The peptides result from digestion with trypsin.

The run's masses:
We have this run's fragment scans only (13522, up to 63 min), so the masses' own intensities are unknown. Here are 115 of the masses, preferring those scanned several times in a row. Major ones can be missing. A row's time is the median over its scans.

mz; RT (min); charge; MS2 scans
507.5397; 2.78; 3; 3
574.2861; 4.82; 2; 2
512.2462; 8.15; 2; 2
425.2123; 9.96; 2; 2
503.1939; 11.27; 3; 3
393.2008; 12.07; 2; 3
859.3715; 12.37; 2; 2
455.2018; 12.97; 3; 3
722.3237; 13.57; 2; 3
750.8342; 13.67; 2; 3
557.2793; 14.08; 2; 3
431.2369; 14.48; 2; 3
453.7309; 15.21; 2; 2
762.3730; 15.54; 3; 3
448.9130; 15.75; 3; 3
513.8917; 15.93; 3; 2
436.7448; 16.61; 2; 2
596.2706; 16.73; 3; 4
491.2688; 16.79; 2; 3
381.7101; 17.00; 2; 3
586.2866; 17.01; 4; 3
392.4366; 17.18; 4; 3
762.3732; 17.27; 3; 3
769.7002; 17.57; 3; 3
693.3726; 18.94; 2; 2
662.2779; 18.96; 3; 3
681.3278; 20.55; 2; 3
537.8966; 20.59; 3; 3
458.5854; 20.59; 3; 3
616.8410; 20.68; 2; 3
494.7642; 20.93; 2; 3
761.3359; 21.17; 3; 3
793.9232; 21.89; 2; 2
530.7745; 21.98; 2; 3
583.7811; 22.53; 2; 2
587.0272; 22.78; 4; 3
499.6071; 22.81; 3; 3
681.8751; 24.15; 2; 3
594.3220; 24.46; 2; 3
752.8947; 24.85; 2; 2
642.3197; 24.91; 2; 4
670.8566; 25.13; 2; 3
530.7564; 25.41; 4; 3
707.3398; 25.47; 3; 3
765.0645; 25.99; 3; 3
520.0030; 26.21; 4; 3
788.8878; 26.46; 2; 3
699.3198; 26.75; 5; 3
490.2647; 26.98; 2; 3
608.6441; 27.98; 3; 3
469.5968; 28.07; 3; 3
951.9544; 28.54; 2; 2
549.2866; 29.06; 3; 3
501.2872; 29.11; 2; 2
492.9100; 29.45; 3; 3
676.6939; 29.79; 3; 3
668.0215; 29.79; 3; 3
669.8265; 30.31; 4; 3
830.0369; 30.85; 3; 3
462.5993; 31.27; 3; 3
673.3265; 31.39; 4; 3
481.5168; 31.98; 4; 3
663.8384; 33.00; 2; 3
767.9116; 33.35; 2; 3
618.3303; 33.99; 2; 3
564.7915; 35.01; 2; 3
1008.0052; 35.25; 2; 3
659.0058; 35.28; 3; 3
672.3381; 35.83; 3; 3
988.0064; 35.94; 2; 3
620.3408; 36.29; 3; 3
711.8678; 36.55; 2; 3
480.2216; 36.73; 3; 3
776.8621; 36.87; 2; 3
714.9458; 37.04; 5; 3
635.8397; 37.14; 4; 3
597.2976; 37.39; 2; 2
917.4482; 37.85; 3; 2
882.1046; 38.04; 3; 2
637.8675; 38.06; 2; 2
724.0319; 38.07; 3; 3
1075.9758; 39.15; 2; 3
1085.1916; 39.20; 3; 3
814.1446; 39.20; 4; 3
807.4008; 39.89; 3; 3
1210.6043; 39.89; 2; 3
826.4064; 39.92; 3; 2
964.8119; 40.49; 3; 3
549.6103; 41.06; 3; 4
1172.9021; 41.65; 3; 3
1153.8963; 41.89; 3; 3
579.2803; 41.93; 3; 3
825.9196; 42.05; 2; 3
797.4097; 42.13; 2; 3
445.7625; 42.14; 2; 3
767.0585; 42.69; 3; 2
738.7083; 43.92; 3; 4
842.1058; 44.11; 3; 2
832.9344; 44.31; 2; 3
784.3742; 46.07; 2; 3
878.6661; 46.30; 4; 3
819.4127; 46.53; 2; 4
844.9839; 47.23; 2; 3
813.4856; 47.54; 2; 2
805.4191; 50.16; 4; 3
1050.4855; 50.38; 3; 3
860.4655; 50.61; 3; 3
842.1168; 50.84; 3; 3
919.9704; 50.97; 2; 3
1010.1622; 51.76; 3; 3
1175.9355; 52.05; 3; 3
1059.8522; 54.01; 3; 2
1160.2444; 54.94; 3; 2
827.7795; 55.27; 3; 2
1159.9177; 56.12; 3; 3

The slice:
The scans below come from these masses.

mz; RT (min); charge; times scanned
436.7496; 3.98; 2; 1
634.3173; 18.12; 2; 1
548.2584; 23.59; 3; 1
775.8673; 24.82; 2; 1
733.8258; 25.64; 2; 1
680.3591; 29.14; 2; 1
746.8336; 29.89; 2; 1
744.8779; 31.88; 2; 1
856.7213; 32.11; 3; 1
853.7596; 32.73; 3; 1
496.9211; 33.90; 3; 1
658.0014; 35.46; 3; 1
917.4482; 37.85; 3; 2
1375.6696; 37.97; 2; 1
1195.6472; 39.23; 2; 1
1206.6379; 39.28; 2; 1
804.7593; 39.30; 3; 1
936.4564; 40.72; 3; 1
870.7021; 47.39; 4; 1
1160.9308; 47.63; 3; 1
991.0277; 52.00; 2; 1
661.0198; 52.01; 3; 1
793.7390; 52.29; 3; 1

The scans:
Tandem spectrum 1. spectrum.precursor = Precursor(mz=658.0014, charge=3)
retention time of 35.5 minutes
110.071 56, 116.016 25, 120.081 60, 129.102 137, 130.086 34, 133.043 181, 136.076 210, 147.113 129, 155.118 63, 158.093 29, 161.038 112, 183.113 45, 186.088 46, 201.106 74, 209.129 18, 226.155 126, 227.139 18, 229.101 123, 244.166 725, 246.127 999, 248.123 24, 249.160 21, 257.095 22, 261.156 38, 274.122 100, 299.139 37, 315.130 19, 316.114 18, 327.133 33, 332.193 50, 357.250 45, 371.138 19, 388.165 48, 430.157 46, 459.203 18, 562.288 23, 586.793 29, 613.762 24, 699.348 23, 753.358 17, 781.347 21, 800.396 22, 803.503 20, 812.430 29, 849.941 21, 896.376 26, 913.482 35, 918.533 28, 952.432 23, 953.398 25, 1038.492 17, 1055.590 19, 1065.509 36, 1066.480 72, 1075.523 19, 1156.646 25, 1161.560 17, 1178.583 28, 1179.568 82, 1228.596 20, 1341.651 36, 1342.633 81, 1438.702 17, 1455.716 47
Matched peaks: 246.127 a2, 244.166 y2, 136.076 imm(Y), 133.043 a1, 129.102 y1-H2O, 147.113 y1, 226.155 y2-H2O, 274.122 b2, 110.071 imm(H), 388.165 b3, 430.157 internal-NAED, 186.088 internal-NA, 357.250 y3, 130.086 y1-NH3, 158.093 internal-NA-CO, 918.533 y8, 1156.646 y10, 613.762 b11(2+), 849.941 y15(2+), 803.503 y7, 371.138 b3-NH3, 315.130 internal-NAE, 1055.590 y9, 316.114 internal-AED, 227.139 y2-NH3, 459.203 b4
Rank 1: C(cam)INAEDITHN(deam)GIIYIPK (confident)

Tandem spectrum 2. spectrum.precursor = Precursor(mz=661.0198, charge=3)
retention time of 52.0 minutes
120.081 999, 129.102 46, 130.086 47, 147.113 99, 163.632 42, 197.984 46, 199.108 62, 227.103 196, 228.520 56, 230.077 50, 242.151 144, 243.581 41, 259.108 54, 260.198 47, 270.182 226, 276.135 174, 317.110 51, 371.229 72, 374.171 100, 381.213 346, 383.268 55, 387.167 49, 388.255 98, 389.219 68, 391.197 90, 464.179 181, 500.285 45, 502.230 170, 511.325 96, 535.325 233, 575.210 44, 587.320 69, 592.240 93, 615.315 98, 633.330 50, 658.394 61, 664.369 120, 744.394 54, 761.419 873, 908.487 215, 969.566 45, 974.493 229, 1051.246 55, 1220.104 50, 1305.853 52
Matched peaks: 120.081 imm(F), 761.419 y6, 381.213 y6(2+), 535.325 y4, 974.493 b9, 270.182 b3, 908.487 y7, 227.103 internal-PE, 464.179 internal-FSND, 276.135 internal-QF, 502.230 internal-PEFQ, 242.151 internal-LQ, 664.369 y5, 374.171 internal-FPE, 147.113 y1, 615.315 internal-PEFQL, 388.255 y3, 511.325 b5, 371.229 y3-NH3, 389.219 internal-LQF, 199.108 internal-PE-CO, 658.394 b6, 383.268 b4, 744.394 y6-NH3, 317.110 internal-SND, 230.077 internal-ND, 130.086 y1-NH3, 260.198 y2, 129.102 y1-H2O
Rank 1: IGVLQFSNDVFPEFQLK (confident)

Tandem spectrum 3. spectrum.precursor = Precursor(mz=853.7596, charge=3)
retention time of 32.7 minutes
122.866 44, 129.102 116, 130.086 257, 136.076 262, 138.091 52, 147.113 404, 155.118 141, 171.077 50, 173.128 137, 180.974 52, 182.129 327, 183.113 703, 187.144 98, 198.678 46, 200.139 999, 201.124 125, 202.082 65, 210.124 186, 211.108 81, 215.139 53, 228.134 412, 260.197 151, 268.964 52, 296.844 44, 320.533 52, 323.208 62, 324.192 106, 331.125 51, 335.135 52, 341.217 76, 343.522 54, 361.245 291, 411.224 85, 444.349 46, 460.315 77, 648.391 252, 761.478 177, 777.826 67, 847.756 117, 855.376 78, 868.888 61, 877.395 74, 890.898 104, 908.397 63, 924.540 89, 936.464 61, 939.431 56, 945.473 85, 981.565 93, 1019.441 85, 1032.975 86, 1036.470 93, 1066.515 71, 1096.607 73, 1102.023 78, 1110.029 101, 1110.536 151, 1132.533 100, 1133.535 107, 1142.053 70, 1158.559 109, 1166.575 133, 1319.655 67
Matched peaks: 200.139 a2, 183.113 internal-LS-H2O, 228.134 b2, 147.113 y1, 361.245 y3, 136.076 imm(Y), 130.086 y1-NH3, 648.391 y6, 210.124 b2-H2O, 761.478 y7, 1110.536 y20(2+) M+1, 260.197 y2, 173.128 internal-LS-CO, 1166.575 y21(2+), 201.124 internal-LS, 847.756 precursor-H2O(3+), 129.102 y1-H2O, 1133.535 b10-NH3 M+1, 324.192 b3-NH3, 1110.029 y20(2+), 1132.533 b10-NH3, 187.144 internal-TI-CO, 1036.470 b9, 981.565 y9, 924.540 y8, 1019.441 b9-NH3, 411.224 b4-NH3, 211.108 b2-NH3, 460.315 y4, 341.217 b3, 1066.515 y19(2+), 202.082 internal-SN, 323.208 b3-H2O, 215.139 internal-TI, 335.135 internal-NGY
Rank 1: QVLSNENTQLNSNNGYLSTVTIK with a sodium ion in place of a proton (+21.982 Da); the site is not settled (fairly confident)

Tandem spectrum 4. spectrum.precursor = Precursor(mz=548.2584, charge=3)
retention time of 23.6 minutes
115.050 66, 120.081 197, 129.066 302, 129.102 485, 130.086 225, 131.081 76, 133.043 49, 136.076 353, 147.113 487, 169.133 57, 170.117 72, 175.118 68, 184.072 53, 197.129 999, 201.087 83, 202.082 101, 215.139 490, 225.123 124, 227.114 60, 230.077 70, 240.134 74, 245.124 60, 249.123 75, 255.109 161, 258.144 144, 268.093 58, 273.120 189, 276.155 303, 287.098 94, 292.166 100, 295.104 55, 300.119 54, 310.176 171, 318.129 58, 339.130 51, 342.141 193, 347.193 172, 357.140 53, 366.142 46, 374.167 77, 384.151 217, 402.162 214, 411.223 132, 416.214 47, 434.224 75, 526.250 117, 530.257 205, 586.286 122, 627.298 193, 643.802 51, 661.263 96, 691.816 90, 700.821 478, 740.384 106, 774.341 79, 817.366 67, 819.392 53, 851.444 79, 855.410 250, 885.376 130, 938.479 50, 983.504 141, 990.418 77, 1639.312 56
Matched peaks: 215.139 a2, 147.113 y1, 129.102 y1-H2O, 700.821 y13(2+), 136.076 imm(Y), 855.410 y7, 130.086 y1-NH3, 627.298 y5, 310.176 y2, 983.504 y8, 411.223 y3, 885.376 b9-H2O, 225.123 b2-H2O, 586.286 y10(2+), 526.250 y4, 740.384 y6, 292.166 y2-H2O, 287.098 internal-GGDG, 691.816 y13-H2O(2+), 230.077 internal-GGD, 318.129 internal-TDT, 300.119 internal-TDT-H2O, 643.802 y11(2+)
Rank 1: EIGGDGMKDITDTYK (confident)

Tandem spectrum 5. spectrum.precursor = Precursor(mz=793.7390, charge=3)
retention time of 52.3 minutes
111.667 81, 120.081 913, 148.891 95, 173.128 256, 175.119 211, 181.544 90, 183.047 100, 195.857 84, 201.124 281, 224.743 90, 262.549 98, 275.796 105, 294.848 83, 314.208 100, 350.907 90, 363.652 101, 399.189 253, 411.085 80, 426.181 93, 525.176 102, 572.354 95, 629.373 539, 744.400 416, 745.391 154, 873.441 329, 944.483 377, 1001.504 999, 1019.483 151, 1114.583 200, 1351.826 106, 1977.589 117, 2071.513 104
Matched peaks: 1001.504 y10, 120.081 imm(F), 629.373 y6, 744.400 y7, 944.483 y9, 873.441 y8, 201.124 b2, 173.128 a2, 399.189 internal-PSVD, 175.119 y1, 1114.583 y11, 745.391 y14-H2O(2+), 1019.483 b9, 314.208 b3, 572.354 y5
Rank 1: SLLC(cam)PSVDFVFLGAEDGGQVLR (confident)

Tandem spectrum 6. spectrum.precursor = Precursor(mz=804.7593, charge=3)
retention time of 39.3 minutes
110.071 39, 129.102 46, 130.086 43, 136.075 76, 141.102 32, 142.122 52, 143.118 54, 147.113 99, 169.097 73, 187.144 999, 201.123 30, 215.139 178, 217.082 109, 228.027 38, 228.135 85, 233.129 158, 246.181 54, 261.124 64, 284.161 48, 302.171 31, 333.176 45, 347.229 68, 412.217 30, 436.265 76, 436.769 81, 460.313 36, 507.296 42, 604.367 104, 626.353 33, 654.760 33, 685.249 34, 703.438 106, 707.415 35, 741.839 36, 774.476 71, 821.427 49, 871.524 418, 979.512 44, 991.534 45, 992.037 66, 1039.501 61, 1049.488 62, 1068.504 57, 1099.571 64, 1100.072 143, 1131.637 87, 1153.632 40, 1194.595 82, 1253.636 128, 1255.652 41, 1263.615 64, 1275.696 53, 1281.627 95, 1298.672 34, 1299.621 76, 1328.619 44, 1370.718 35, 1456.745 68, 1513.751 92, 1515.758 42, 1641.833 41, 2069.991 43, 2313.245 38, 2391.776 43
Matched peaks: none made
Rank 1: no peptide assigned

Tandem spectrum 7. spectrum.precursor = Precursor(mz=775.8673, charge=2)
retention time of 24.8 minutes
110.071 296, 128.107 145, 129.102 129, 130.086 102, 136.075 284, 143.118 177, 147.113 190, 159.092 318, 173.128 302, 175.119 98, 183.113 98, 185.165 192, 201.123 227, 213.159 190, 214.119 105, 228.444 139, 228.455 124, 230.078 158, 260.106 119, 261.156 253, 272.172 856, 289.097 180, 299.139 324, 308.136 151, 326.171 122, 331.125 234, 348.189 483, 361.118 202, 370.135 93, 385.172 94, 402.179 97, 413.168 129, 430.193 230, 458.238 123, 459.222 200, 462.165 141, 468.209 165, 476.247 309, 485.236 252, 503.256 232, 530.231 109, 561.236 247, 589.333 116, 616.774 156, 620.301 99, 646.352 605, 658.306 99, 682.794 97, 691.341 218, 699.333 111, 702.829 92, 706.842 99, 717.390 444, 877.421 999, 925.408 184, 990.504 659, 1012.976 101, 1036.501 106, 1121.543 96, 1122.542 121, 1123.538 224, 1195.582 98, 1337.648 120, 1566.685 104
Matched peaks: 877.421 y9, 990.504 y10, 646.352 y7, 348.189 y4, 717.390 y8, 476.247 y5, 173.128 a2, 261.156 y3, 561.236 b5, 331.125 internal-TDN, 430.193 b4, 201.123 b2, 361.118 internal-DNM, 459.222 y5-NH3, 147.113 y1, 289.097 internal-C(cam)AG, 230.078 internal-DN, 462.165 internal-TDNM, 413.168 b4-NH3, 129.102 y1-H2O, 458.238 y5-H2O, 1122.542 y11 M+1, 589.333 y6, 130.086 y1-NH3, 183.113 b2-H2O, 402.179 internal-LC(cam)AG, 1121.543 y11
Rank 1: VTDNMLC(cam)AGLQSGGK (confident)

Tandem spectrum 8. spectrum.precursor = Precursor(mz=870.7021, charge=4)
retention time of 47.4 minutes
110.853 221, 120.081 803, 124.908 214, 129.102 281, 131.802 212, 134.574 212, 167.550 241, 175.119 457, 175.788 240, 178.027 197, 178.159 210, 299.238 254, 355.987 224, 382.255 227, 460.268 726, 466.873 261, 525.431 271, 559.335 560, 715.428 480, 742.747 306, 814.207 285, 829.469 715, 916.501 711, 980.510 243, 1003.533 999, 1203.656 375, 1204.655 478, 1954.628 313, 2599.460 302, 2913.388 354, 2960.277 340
Matched peaks: 1003.533 y9, 120.081 imm(F), 460.268 y3, 829.469 y7, 916.501 y8, 559.335 y4, 715.428 y6, 1204.655 y11 M+1, 175.119 y1, 1203.656 y11
Rank 1: ESGPSLVKPSQTLSLTC(cam)TVSGFSLSSNGVVWVR (fairly confident)

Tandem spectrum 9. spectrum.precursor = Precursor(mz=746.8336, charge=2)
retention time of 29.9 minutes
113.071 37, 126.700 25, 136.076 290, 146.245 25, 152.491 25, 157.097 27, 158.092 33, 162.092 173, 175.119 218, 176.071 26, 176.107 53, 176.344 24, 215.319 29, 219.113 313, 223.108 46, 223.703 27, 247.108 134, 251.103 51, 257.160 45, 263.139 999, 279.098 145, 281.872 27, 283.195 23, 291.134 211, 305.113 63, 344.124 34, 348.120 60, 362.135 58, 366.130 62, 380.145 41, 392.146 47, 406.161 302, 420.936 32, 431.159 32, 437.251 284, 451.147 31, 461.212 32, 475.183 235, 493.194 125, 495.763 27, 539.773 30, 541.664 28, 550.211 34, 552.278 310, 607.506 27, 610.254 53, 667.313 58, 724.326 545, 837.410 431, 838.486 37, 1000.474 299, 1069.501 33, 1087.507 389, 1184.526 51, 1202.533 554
Matched peaks: 263.139 a2, 1202.533 y10, 724.326 y6, 837.410 y7, 1087.507 y9, 552.278 y4, 406.161 b3, 1000.474 y8, 136.076 imm(Y), 437.251 y3, 475.183 b4-H2O, 175.119 y1, 291.134 b2, 279.098 internal-YD, 493.194 b4, 366.130 internal-YDS, 348.120 internal-YDS-H2O, 1184.526 y10-H2O, 251.103 internal-SY, 223.108 internal-SY-CO, 257.160 y2-NH3, 158.092 y1-NH3, 1069.501 y9-H2O, 451.147 internal-GDDY
Rank 1: (+26)-TYDSYLGDDYVR (leaning)

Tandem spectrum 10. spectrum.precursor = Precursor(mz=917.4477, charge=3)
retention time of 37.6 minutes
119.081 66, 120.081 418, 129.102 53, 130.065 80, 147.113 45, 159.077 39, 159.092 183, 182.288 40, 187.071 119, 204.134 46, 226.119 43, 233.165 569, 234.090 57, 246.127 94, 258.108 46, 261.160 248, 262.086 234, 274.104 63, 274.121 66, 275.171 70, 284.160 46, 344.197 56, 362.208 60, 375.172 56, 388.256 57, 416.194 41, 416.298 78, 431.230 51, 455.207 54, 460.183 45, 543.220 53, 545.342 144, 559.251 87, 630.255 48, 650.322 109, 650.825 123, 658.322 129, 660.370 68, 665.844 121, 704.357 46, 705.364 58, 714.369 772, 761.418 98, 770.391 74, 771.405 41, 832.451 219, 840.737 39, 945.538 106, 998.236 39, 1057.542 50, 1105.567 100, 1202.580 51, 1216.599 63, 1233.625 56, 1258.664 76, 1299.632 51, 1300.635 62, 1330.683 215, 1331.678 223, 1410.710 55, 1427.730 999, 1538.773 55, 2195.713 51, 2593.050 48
Matched peaks: 1427.730 y12, 714.369 y12(2+), 233.165 a2, 120.081 imm(F), 261.160 b2, 262.086 internal-TC(cam), 1331.678 y11 M+1, 832.451 y7, 1330.683 y11, 159.092 imm(W), 545.342 y4, 665.844 y11(2+), 187.071 internal-GE, 945.538 y8, 1105.567 y9, 761.418 y6, 246.127 internal-C(cam)I-CO, 416.298 y3, 660.370 y5, 274.121 internal-C(cam)I, 274.104 internal-SGE, 1216.599 y10-NH3, 362.208 b3, 705.364 y12-H2O(2+), 234.090 internal-TC(cam)-CO, 1233.625 y10, 375.172 internal-ITC(cam), 344.197 b3-H2O, 1538.773 y13-NH3, 1410.710 y12-NH3, 129.102 y1-H2O, 147.113 y1, 460.183 internal-SGEW, 226.119 internal-QP, 416.194 internal-WTQ, 159.077 internal-GE-CO
Rank 1: FITC(cam)ISGEWTQPPQC(cam)IATDELRK (confident)

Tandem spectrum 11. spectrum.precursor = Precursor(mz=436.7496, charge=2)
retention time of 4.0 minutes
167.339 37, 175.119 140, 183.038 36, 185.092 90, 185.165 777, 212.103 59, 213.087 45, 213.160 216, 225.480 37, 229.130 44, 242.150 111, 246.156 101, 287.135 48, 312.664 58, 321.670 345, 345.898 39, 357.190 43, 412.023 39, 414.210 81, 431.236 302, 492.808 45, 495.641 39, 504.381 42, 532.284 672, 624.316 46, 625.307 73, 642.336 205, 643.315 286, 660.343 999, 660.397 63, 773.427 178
Matched peaks: 660.343 y6, 185.165 a2, 532.284 y5, 321.670 y6-H2O(2+), 431.236 y4, 643.315 y6-NH3, 213.160 b2, 642.336 y6-H2O, 773.427 y7, 175.119 y1, 242.150 internal-LQ, 246.156 y2, 414.210 y4-NH3, 287.135 internal-QTG, 229.130 y2-NH3, 357.190 y3-NH3
Rank 1: VLQTGQAR (confident)

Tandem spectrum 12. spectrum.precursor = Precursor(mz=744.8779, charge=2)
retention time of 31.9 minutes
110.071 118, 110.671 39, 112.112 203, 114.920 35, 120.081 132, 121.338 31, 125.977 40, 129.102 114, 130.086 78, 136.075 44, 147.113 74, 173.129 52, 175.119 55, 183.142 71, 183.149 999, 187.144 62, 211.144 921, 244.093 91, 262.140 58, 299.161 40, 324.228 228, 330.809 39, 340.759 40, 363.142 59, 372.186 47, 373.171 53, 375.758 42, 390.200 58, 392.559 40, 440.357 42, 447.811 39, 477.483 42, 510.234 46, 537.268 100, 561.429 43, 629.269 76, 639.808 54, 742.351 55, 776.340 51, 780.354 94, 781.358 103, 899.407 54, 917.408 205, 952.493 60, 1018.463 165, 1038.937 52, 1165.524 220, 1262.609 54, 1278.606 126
Matched peaks: 183.149 a2, 211.144 b2, 324.228 b3, 1165.524 y9, 917.408 y7, 1018.463 y8, 120.081 imm(F), 1278.606 y10, 110.071 imm(H), 129.102 y1-H2O, 537.268 y4, 780.354 y6, 244.093 internal-DQ, 130.086 y1-NH3, 147.113 y1, 952.493 b8, 390.200 y3, 262.140 y2, 639.808 y10(2+), 899.407 y7-H2O, 373.171 y3-NH3, 372.186 y3-H2O
Rank 1: (+26)-ALLFTHDQFQDK (fairly confident)

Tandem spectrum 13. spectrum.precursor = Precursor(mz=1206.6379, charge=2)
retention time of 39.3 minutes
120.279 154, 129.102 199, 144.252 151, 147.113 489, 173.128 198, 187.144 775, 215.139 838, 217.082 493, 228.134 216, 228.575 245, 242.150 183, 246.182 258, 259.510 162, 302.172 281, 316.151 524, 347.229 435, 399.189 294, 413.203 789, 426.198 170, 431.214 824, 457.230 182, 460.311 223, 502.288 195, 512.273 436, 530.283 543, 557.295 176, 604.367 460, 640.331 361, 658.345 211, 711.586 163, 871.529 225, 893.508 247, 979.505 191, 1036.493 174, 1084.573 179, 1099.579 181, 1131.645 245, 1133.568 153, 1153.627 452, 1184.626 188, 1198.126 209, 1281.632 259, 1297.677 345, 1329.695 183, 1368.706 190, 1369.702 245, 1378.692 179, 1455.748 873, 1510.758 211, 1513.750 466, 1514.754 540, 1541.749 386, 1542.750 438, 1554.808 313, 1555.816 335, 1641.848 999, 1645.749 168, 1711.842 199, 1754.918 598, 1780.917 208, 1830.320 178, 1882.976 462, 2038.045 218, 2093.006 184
Matched peaks: none made
Rank 1: no peptide assigned

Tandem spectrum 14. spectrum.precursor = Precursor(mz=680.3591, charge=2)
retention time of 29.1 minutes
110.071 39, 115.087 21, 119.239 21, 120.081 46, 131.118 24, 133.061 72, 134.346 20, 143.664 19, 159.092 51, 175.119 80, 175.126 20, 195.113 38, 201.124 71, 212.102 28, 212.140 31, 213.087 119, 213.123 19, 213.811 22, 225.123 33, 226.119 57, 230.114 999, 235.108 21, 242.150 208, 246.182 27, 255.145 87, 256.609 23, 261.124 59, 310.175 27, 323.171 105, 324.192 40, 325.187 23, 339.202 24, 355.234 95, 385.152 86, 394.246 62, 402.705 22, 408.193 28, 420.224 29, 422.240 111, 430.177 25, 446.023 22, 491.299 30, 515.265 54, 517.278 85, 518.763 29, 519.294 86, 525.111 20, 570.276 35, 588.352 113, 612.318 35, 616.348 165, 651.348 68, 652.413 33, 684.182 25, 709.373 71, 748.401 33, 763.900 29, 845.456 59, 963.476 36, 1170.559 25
Matched peaks: 230.114 y2, 242.150 b2, 616.348 internal-PPPPQV, 213.087 y2-NH3, 422.240 internal-PPQV, 323.171 internal-PPQ, 355.234 b3, 519.294 internal-PPPQV, 517.278 internal-PPPPQ, 133.061 y1, 709.373 b6, 651.348 y6, 845.456 y8, 226.119 internal-PQ, 515.265 b4, 195.113 internal-PP, 612.318 b5, 225.123 b2-NH3, 748.401 y7, 420.224 internal-PPPQ, 212.102 y2-H2O, 325.187 internal-PQV
Rank 1: IQLC(cam)PPPPQVPN (confident)

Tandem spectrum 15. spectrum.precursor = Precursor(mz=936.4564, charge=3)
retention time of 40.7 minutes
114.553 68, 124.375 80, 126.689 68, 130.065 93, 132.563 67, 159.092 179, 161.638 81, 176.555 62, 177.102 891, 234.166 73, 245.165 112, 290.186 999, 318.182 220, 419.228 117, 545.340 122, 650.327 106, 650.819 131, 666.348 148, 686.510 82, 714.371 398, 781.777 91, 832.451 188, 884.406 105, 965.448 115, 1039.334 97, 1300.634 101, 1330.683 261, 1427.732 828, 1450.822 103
Matched peaks: 290.186 a2, 177.102 a1, 1427.732 y12, 714.371 y12(2+), 1330.683 y11, 318.182 b2, 832.451 y7, 159.092 imm(W), 545.340 y4, 419.228 b3, 965.448 b8
Rank 1: (cam)-FITC(cam)ISGEWTQPPQC(cam)IATDELRK (tentative)

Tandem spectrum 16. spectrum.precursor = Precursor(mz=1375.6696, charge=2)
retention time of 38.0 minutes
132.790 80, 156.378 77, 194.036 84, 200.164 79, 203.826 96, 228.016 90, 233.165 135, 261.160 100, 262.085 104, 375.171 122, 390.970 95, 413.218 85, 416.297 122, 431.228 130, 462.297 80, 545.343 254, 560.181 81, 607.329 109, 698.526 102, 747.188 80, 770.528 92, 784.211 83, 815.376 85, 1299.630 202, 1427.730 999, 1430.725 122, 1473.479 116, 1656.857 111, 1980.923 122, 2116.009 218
The same neutral mass as scan 10, at another charge and at about the same time. The peaks in common include scan 10's b2, y3, y4 and y12.
Matched peaks: 1427.730 y12, 545.343 y4, 2116.009 y18, 233.165 a2, 375.171 internal-ITC(cam), 416.297 y3, 1656.857 y14, 262.085 internal-TC(cam), 261.160 b2
Rank 1: FITC(cam)ISGEWTQPPQC(cam)IATDELRK (fairly confident)

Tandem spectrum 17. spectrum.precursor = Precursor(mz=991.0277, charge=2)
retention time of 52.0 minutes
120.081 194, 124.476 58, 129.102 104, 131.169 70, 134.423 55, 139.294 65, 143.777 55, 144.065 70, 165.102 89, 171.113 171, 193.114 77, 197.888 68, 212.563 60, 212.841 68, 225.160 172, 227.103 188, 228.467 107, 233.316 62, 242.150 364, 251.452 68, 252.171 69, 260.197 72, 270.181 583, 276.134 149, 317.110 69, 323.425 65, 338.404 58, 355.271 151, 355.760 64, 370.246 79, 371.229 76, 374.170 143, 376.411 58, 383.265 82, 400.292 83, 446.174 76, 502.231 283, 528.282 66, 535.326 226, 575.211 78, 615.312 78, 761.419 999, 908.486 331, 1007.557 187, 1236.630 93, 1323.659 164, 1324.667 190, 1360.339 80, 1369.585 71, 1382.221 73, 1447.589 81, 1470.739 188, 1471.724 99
Same neutral mass as scan 2, at another charge and at about the same time. Recurring here: scan 2's b3, b4, y2, y4, y6 and y7.
Matched peaks: 761.419 y6, 270.181 b3, 242.150 internal-LQ, 908.486 y7, 502.231 internal-PEFQ, 535.326 y4, 120.081 imm(F), 1324.667 y11 M+1, 227.103 internal-PE, 1470.739 y12, 1007.557 y8, 171.113 b2, 1323.659 y11, 355.271 a4, 276.134 internal-QF, 374.170 internal-FPE, 129.102 y1-H2O, 1236.630 y10, 383.265 b4, 370.246 y3-H2O, 615.312 internal-PEFQL, 371.229 y3-NH3, 260.197 y2, 317.110 internal-SND, 252.171 b3-H2O
Rank 1: IGVLQFSNDVFPEFQLK (confident)

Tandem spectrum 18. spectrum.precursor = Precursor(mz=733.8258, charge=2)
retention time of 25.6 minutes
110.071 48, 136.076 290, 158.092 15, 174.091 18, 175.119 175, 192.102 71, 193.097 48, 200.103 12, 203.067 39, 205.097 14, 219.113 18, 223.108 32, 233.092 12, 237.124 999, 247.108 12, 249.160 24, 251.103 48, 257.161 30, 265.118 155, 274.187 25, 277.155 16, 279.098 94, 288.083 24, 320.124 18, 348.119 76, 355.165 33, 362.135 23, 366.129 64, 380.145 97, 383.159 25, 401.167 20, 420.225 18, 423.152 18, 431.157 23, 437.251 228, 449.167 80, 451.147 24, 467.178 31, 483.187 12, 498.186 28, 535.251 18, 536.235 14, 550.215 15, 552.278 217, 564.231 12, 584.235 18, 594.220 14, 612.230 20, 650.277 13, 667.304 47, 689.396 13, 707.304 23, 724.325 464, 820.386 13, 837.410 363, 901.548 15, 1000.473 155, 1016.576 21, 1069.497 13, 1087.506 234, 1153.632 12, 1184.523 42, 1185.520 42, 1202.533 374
Matched peaks: 237.124 a2, 724.325 y6, 1202.533 y10, 837.410 y7, 136.076 imm(Y), 1087.506 y9, 437.251 y3, 552.278 y4, 175.119 y1, 265.118 b2, 1000.473 y8, 380.145 b3, 279.098 internal-YD, 449.167 b4-H2O, 348.119 internal-YDS-H2O, 366.129 internal-YDS, 251.103 internal-SY, 667.304 y5, 1185.520 y10-H2O M+1, 1184.523 y10-H2O, 203.067 internal-DS, 223.108 internal-SY-CO, 467.178 b4, 257.161 y2-NH3, 274.187 y2, 249.160 internal-YL-CO, 451.147 internal-GDDY, 288.083 internal-GDD, 707.304 y6-NH3, 362.135 b3-H2O, 401.167 internal-LGDD, 612.230 b5-H2O, 535.251 y4-NH3, 420.225 y3-NH3, 277.155 internal-YL, 158.092 y1-NH3, 820.386 y7-NH3, 650.277 y5-NH3, 1069.497 y9-H2O, 233.092 internal-SY-H2O, 247.108 b2-H2O
Rank 1: TYDSYLGDDYVR (confident)

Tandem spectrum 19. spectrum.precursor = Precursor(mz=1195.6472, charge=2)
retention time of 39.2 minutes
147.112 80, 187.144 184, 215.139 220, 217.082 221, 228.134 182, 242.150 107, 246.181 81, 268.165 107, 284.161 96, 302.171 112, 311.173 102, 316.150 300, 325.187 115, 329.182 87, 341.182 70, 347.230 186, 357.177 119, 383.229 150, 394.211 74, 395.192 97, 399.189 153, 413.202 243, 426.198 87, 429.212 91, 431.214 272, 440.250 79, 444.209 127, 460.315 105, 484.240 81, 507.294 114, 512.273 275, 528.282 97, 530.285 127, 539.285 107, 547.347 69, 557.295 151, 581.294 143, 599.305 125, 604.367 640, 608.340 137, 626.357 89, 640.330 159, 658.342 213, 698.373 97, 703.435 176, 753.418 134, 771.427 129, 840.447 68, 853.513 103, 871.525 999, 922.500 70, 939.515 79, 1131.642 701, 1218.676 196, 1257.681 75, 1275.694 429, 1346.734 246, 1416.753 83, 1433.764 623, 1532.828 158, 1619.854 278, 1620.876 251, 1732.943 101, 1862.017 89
Matched peaks: 871.525 y9, 1131.642 y11, 604.367 y6, 1433.764 y15, 1275.694 y13, 316.150 internal-SEV, 1619.854 y17, 512.273 b5-H2O, 431.214 b4, 1346.734 y14, 413.202 b4-H2O, 217.082 internal-SE, 215.139 b2, 658.342 b6, 1218.676 y12, 347.230 y3, 187.144 a2, 228.134 internal-VQ, 703.435 y7, 640.330 b6-H2O, 1532.828 y16, 753.418 b7-H2O, 771.427 b7, 530.285 b5, 444.209 internal-SEVQ, 357.177 internal-EVQ, 325.187 internal-PAVG, 302.171 b3, 242.150 internal-QL, 268.165 internal-PAV, 460.315 y4, 853.513 y9-H2O, 311.173 internal-QLS-H2O, 1732.943 y18, 528.282 internal-PYPAV, 284.161 b3-H2O, 429.212 internal-PYPA, 329.182 internal-QLS, 246.181 y2, 147.112 y1, 939.515 b9-H2O, 1257.681 y13-H2O, 922.500 y19-NH3(2+), 547.347 y5, 840.447 b8-H2O
Rank 1: TISEVQLSVSAGSPYPAVGSLTVK (confident)

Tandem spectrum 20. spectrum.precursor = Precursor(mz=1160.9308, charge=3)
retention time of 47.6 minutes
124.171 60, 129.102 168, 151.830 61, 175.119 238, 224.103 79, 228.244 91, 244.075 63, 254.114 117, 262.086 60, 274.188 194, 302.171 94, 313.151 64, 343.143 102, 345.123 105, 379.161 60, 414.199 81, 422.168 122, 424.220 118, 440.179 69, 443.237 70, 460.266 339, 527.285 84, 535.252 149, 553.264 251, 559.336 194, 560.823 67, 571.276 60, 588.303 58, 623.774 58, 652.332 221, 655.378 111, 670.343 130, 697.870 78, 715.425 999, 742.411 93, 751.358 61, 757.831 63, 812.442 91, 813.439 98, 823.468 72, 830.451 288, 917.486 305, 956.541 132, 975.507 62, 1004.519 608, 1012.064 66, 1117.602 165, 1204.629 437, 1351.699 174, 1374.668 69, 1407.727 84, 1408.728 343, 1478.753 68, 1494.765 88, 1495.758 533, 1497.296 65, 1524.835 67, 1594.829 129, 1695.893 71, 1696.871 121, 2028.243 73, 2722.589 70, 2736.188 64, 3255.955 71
Relative to scan 8, this peptide measures about 0.99 Da heavier. Recurring here: scan 8's y1, y3, y4 and y6. Moved by the same mass: that scan's y7 to 830.451, y8 to 917.486, y9 to 1004.519, y11 to 1204.629.
Matched peaks: 715.425 y6, 1004.519 y9, 1495.758 y14, 1204.629 y11, 1408.728 y13, 460.266 y3, 917.486 y8, 830.451 y7, 553.264 b6-H2O, 175.119 y1, 652.332 b7-H2O, 274.188 y2, 559.336 y4, 1351.699 y12, 1117.602 y10, 670.343 b7, 1594.829 y15, 813.439 b16(2+), 302.171 internal-TLS, 527.285 internal-PSQTL, 414.199 internal-PSQT, 697.870 b14-NH3(2+), 1695.893 y16, 443.237 y3-NH3, 440.179 b5-H2O, 1374.668 b27-H2O(2+), 1524.835 b15, 313.151 internal-PSQ, 244.075 internal-TC(cam)-H2O, 571.276 b6, 262.086 internal-TC(cam), 379.161 internal-SGFS
Rank 1: ESGPSLVKPSQTLSLTC(cam)TVSGFSLSSN(deam)GVVWVR (confident)

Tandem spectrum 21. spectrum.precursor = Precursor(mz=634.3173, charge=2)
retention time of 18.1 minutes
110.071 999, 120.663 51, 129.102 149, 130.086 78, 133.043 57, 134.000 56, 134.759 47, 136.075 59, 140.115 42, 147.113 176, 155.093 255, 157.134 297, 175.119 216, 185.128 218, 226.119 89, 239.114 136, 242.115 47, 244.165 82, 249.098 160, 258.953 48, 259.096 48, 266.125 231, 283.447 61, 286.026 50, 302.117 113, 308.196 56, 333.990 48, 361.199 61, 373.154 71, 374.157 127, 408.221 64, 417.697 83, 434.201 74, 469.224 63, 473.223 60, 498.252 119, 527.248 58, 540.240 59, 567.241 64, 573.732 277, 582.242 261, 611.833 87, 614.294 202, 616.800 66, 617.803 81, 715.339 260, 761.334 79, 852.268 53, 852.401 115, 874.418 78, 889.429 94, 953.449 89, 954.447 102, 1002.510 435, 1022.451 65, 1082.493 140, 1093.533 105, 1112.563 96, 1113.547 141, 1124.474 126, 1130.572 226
Matched peaks: 110.071 imm(H), 1002.510 y8, 266.125 b2, 1130.572 y9, 147.113 y1, 249.098 b2-NH3, 129.102 y1-H2O, 1113.547 y9-NH3, 498.252 y4, 1112.563 y9-H2O, 889.429 y7, 130.086 y1-NH3, 1022.451 b8, 361.199 b3-H2O, 136.075 imm(Y)
Rank 1: HQLYIDETVK with a sodium ion in place of a proton (+21.982 Da) (unlocalised) (fairly confident)

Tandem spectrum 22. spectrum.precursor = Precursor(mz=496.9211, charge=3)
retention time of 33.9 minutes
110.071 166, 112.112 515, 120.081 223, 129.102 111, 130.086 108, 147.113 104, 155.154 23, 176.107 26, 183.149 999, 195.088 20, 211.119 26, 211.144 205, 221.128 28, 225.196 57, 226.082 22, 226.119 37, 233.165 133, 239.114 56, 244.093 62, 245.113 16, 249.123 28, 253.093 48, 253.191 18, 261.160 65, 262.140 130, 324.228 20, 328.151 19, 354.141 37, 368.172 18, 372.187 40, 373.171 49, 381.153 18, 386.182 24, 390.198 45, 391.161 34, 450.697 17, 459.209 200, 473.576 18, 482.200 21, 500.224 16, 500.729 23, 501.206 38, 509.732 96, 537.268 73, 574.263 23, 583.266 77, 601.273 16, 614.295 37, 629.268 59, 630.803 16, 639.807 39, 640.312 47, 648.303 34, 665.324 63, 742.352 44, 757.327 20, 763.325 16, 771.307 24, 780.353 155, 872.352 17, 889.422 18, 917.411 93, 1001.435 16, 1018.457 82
The same neutral mass as scan 12, in a different charge state, but 2 min later. Shared peaks include that scan's y1, y2, y3, y4, y6, y7, y8 and y10(2+).
Matched peaks: 183.149 a2, 120.081 imm(F), 211.144 b2, 459.209 y7(2+), 110.071 imm(H), 780.353 y6, 233.165 internal-LF-CO, 262.140 y2, 129.102 y1-H2O, 130.086 y1-NH3, 147.113 y1, 509.732 y8(2+), 917.411 y7, 1018.457 y8, 583.266 y9(2+), 537.268 y4, 261.160 internal-LF, 665.324 y5, 244.093 internal-DQ, 239.114 internal-TH, 373.171 y3-NH3, 253.093 internal-HD, 640.312 y10(2+) M+1, 390.198 y3, 372.187 y3-H2O, 639.807 y10(2+), 501.206 internal-FTHD, 354.141 internal-THD, 648.303 y5-NH3, 391.161 internal-DQF, 221.128 internal-FT-CO, 249.123 internal-FT, 211.119 internal-TH-CO, 386.182 internal-FTH, 500.729 y8-H2O(2+), 574.263 y9-H2O(2+), 482.200 internal-THDQ, 324.228 b3, 381.153 internal-HDQ, 368.172 internal-FTH-H2O, 450.697 y7-NH3(2+), 1001.435 y8-NH3, 630.803 y10-H2O(2+), 245.113 y2-NH3, 763.325 y6-NH3
Rank 1: (+26)-ALLFTHDQFQDK (fairly confident)

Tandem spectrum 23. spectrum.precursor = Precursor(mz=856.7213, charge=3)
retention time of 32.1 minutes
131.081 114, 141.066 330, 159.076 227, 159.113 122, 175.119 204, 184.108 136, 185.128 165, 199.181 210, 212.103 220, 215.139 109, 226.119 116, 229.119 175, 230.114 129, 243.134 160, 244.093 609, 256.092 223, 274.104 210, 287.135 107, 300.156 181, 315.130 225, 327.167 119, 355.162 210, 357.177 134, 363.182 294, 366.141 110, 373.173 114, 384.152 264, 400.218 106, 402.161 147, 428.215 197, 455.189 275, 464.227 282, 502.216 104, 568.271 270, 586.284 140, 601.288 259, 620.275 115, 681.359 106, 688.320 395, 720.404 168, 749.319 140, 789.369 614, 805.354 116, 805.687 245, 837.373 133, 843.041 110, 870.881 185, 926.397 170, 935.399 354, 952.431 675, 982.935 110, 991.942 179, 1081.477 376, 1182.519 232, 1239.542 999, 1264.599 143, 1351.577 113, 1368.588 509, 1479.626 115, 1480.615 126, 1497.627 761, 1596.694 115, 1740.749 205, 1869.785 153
Matched peaks: 1239.542 y11, 1497.627 y13, 952.431 y8, 789.369 y7, 244.093 internal-AGD, 1368.588 y12, 688.320 y6, 1081.477 y9, 935.399 y17(2+), 141.066 b2-H2O, 363.182 y3, 464.227 y4, 455.189 b6-H2O, 568.271 b7-H2O, 384.152 b5-H2O, 601.288 y5, 1182.519 y10, 159.076 b2, 315.130 internal-AGDA, 256.092 internal-EGS-H2O, 212.103 b3-H2O, 274.104 internal-EGS, 1740.749 y16, 175.119 y1, 870.881 y16(2+), 300.156 internal-DAL, 991.942 y18(2+), 229.119 internal-VE, 926.397 y17-H2O(2+), 185.128 internal-AL, 243.134 internal-IE, 1869.785 y17, 402.161 b5, 586.284 b7, 749.319 y13(2+), 357.177 internal-GDAL, 230.114 b3, 1479.626 y13-H2O, 1596.694 y14, 620.275 y11(2+), 373.173 internal-EGSV, 131.081 a2, 982.935 y18-H2O(2+), 215.139 internal-IE-CO, 287.135 b4, 681.359 b8-H2O
Rank 1: GTAGDALIEGSVEEGTEYTSHTGMR (confident)

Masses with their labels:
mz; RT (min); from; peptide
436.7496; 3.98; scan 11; VLQTGQAR
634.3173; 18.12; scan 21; HQLYIDETVK with a sodium ion in place of a proton (+21.982 Da); the site is not settled
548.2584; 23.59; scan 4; EIGGDGMKDITDTYK
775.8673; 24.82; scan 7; VTDNMLC(cam)AGLQSGGK
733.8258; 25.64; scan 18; TYDSYLGDDYVR
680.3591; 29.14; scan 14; IQLC(cam)PPPPQVPN
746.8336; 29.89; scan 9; (+26)-TYDSYLGDDYVR (uncertain)
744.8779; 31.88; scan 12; (+26)-ALLFTHDQFQDK
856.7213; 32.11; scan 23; GTAGDALIEGSVEEGTEYTSHTGMR
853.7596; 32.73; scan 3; QVLSNENTQLNSNNGYLSTVTIK and a sodium ion in place of a proton (+21.982 Da), position not fixed by the fragments
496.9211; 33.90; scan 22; (+26)-ALLFTHDQFQDK
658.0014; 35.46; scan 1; C(cam)INAEDITHN(deam)GIIYIPK
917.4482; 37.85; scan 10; FITC(cam)ISGEWTQPPQC(cam)IATDELRK
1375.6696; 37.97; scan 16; FITC(cam)ISGEWTQPPQC(cam)IATDELRK
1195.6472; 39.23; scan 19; TISEVQLSVSAGSPYPAVGSLTVK
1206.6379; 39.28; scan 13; unassigned
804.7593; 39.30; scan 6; unassigned
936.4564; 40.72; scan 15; (cam)-FITC(cam)ISGEWTQPPQC(cam)IATDELRK (only a guess)
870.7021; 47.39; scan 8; ESGPSLVKPSQTLSLTC(cam)TVSGFSLSSNGVVWVR
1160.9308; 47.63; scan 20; ESGPSLVKPSQTLSLTC(cam)TVSGFSLSSN(deam)GVVWVR
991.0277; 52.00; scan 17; IGVLQFSNDVFPEFQLK
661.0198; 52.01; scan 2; IGVLQFSNDVFPEFQLK
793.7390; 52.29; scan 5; SLLC(cam)PSVDFVFLGAEDGGQVLR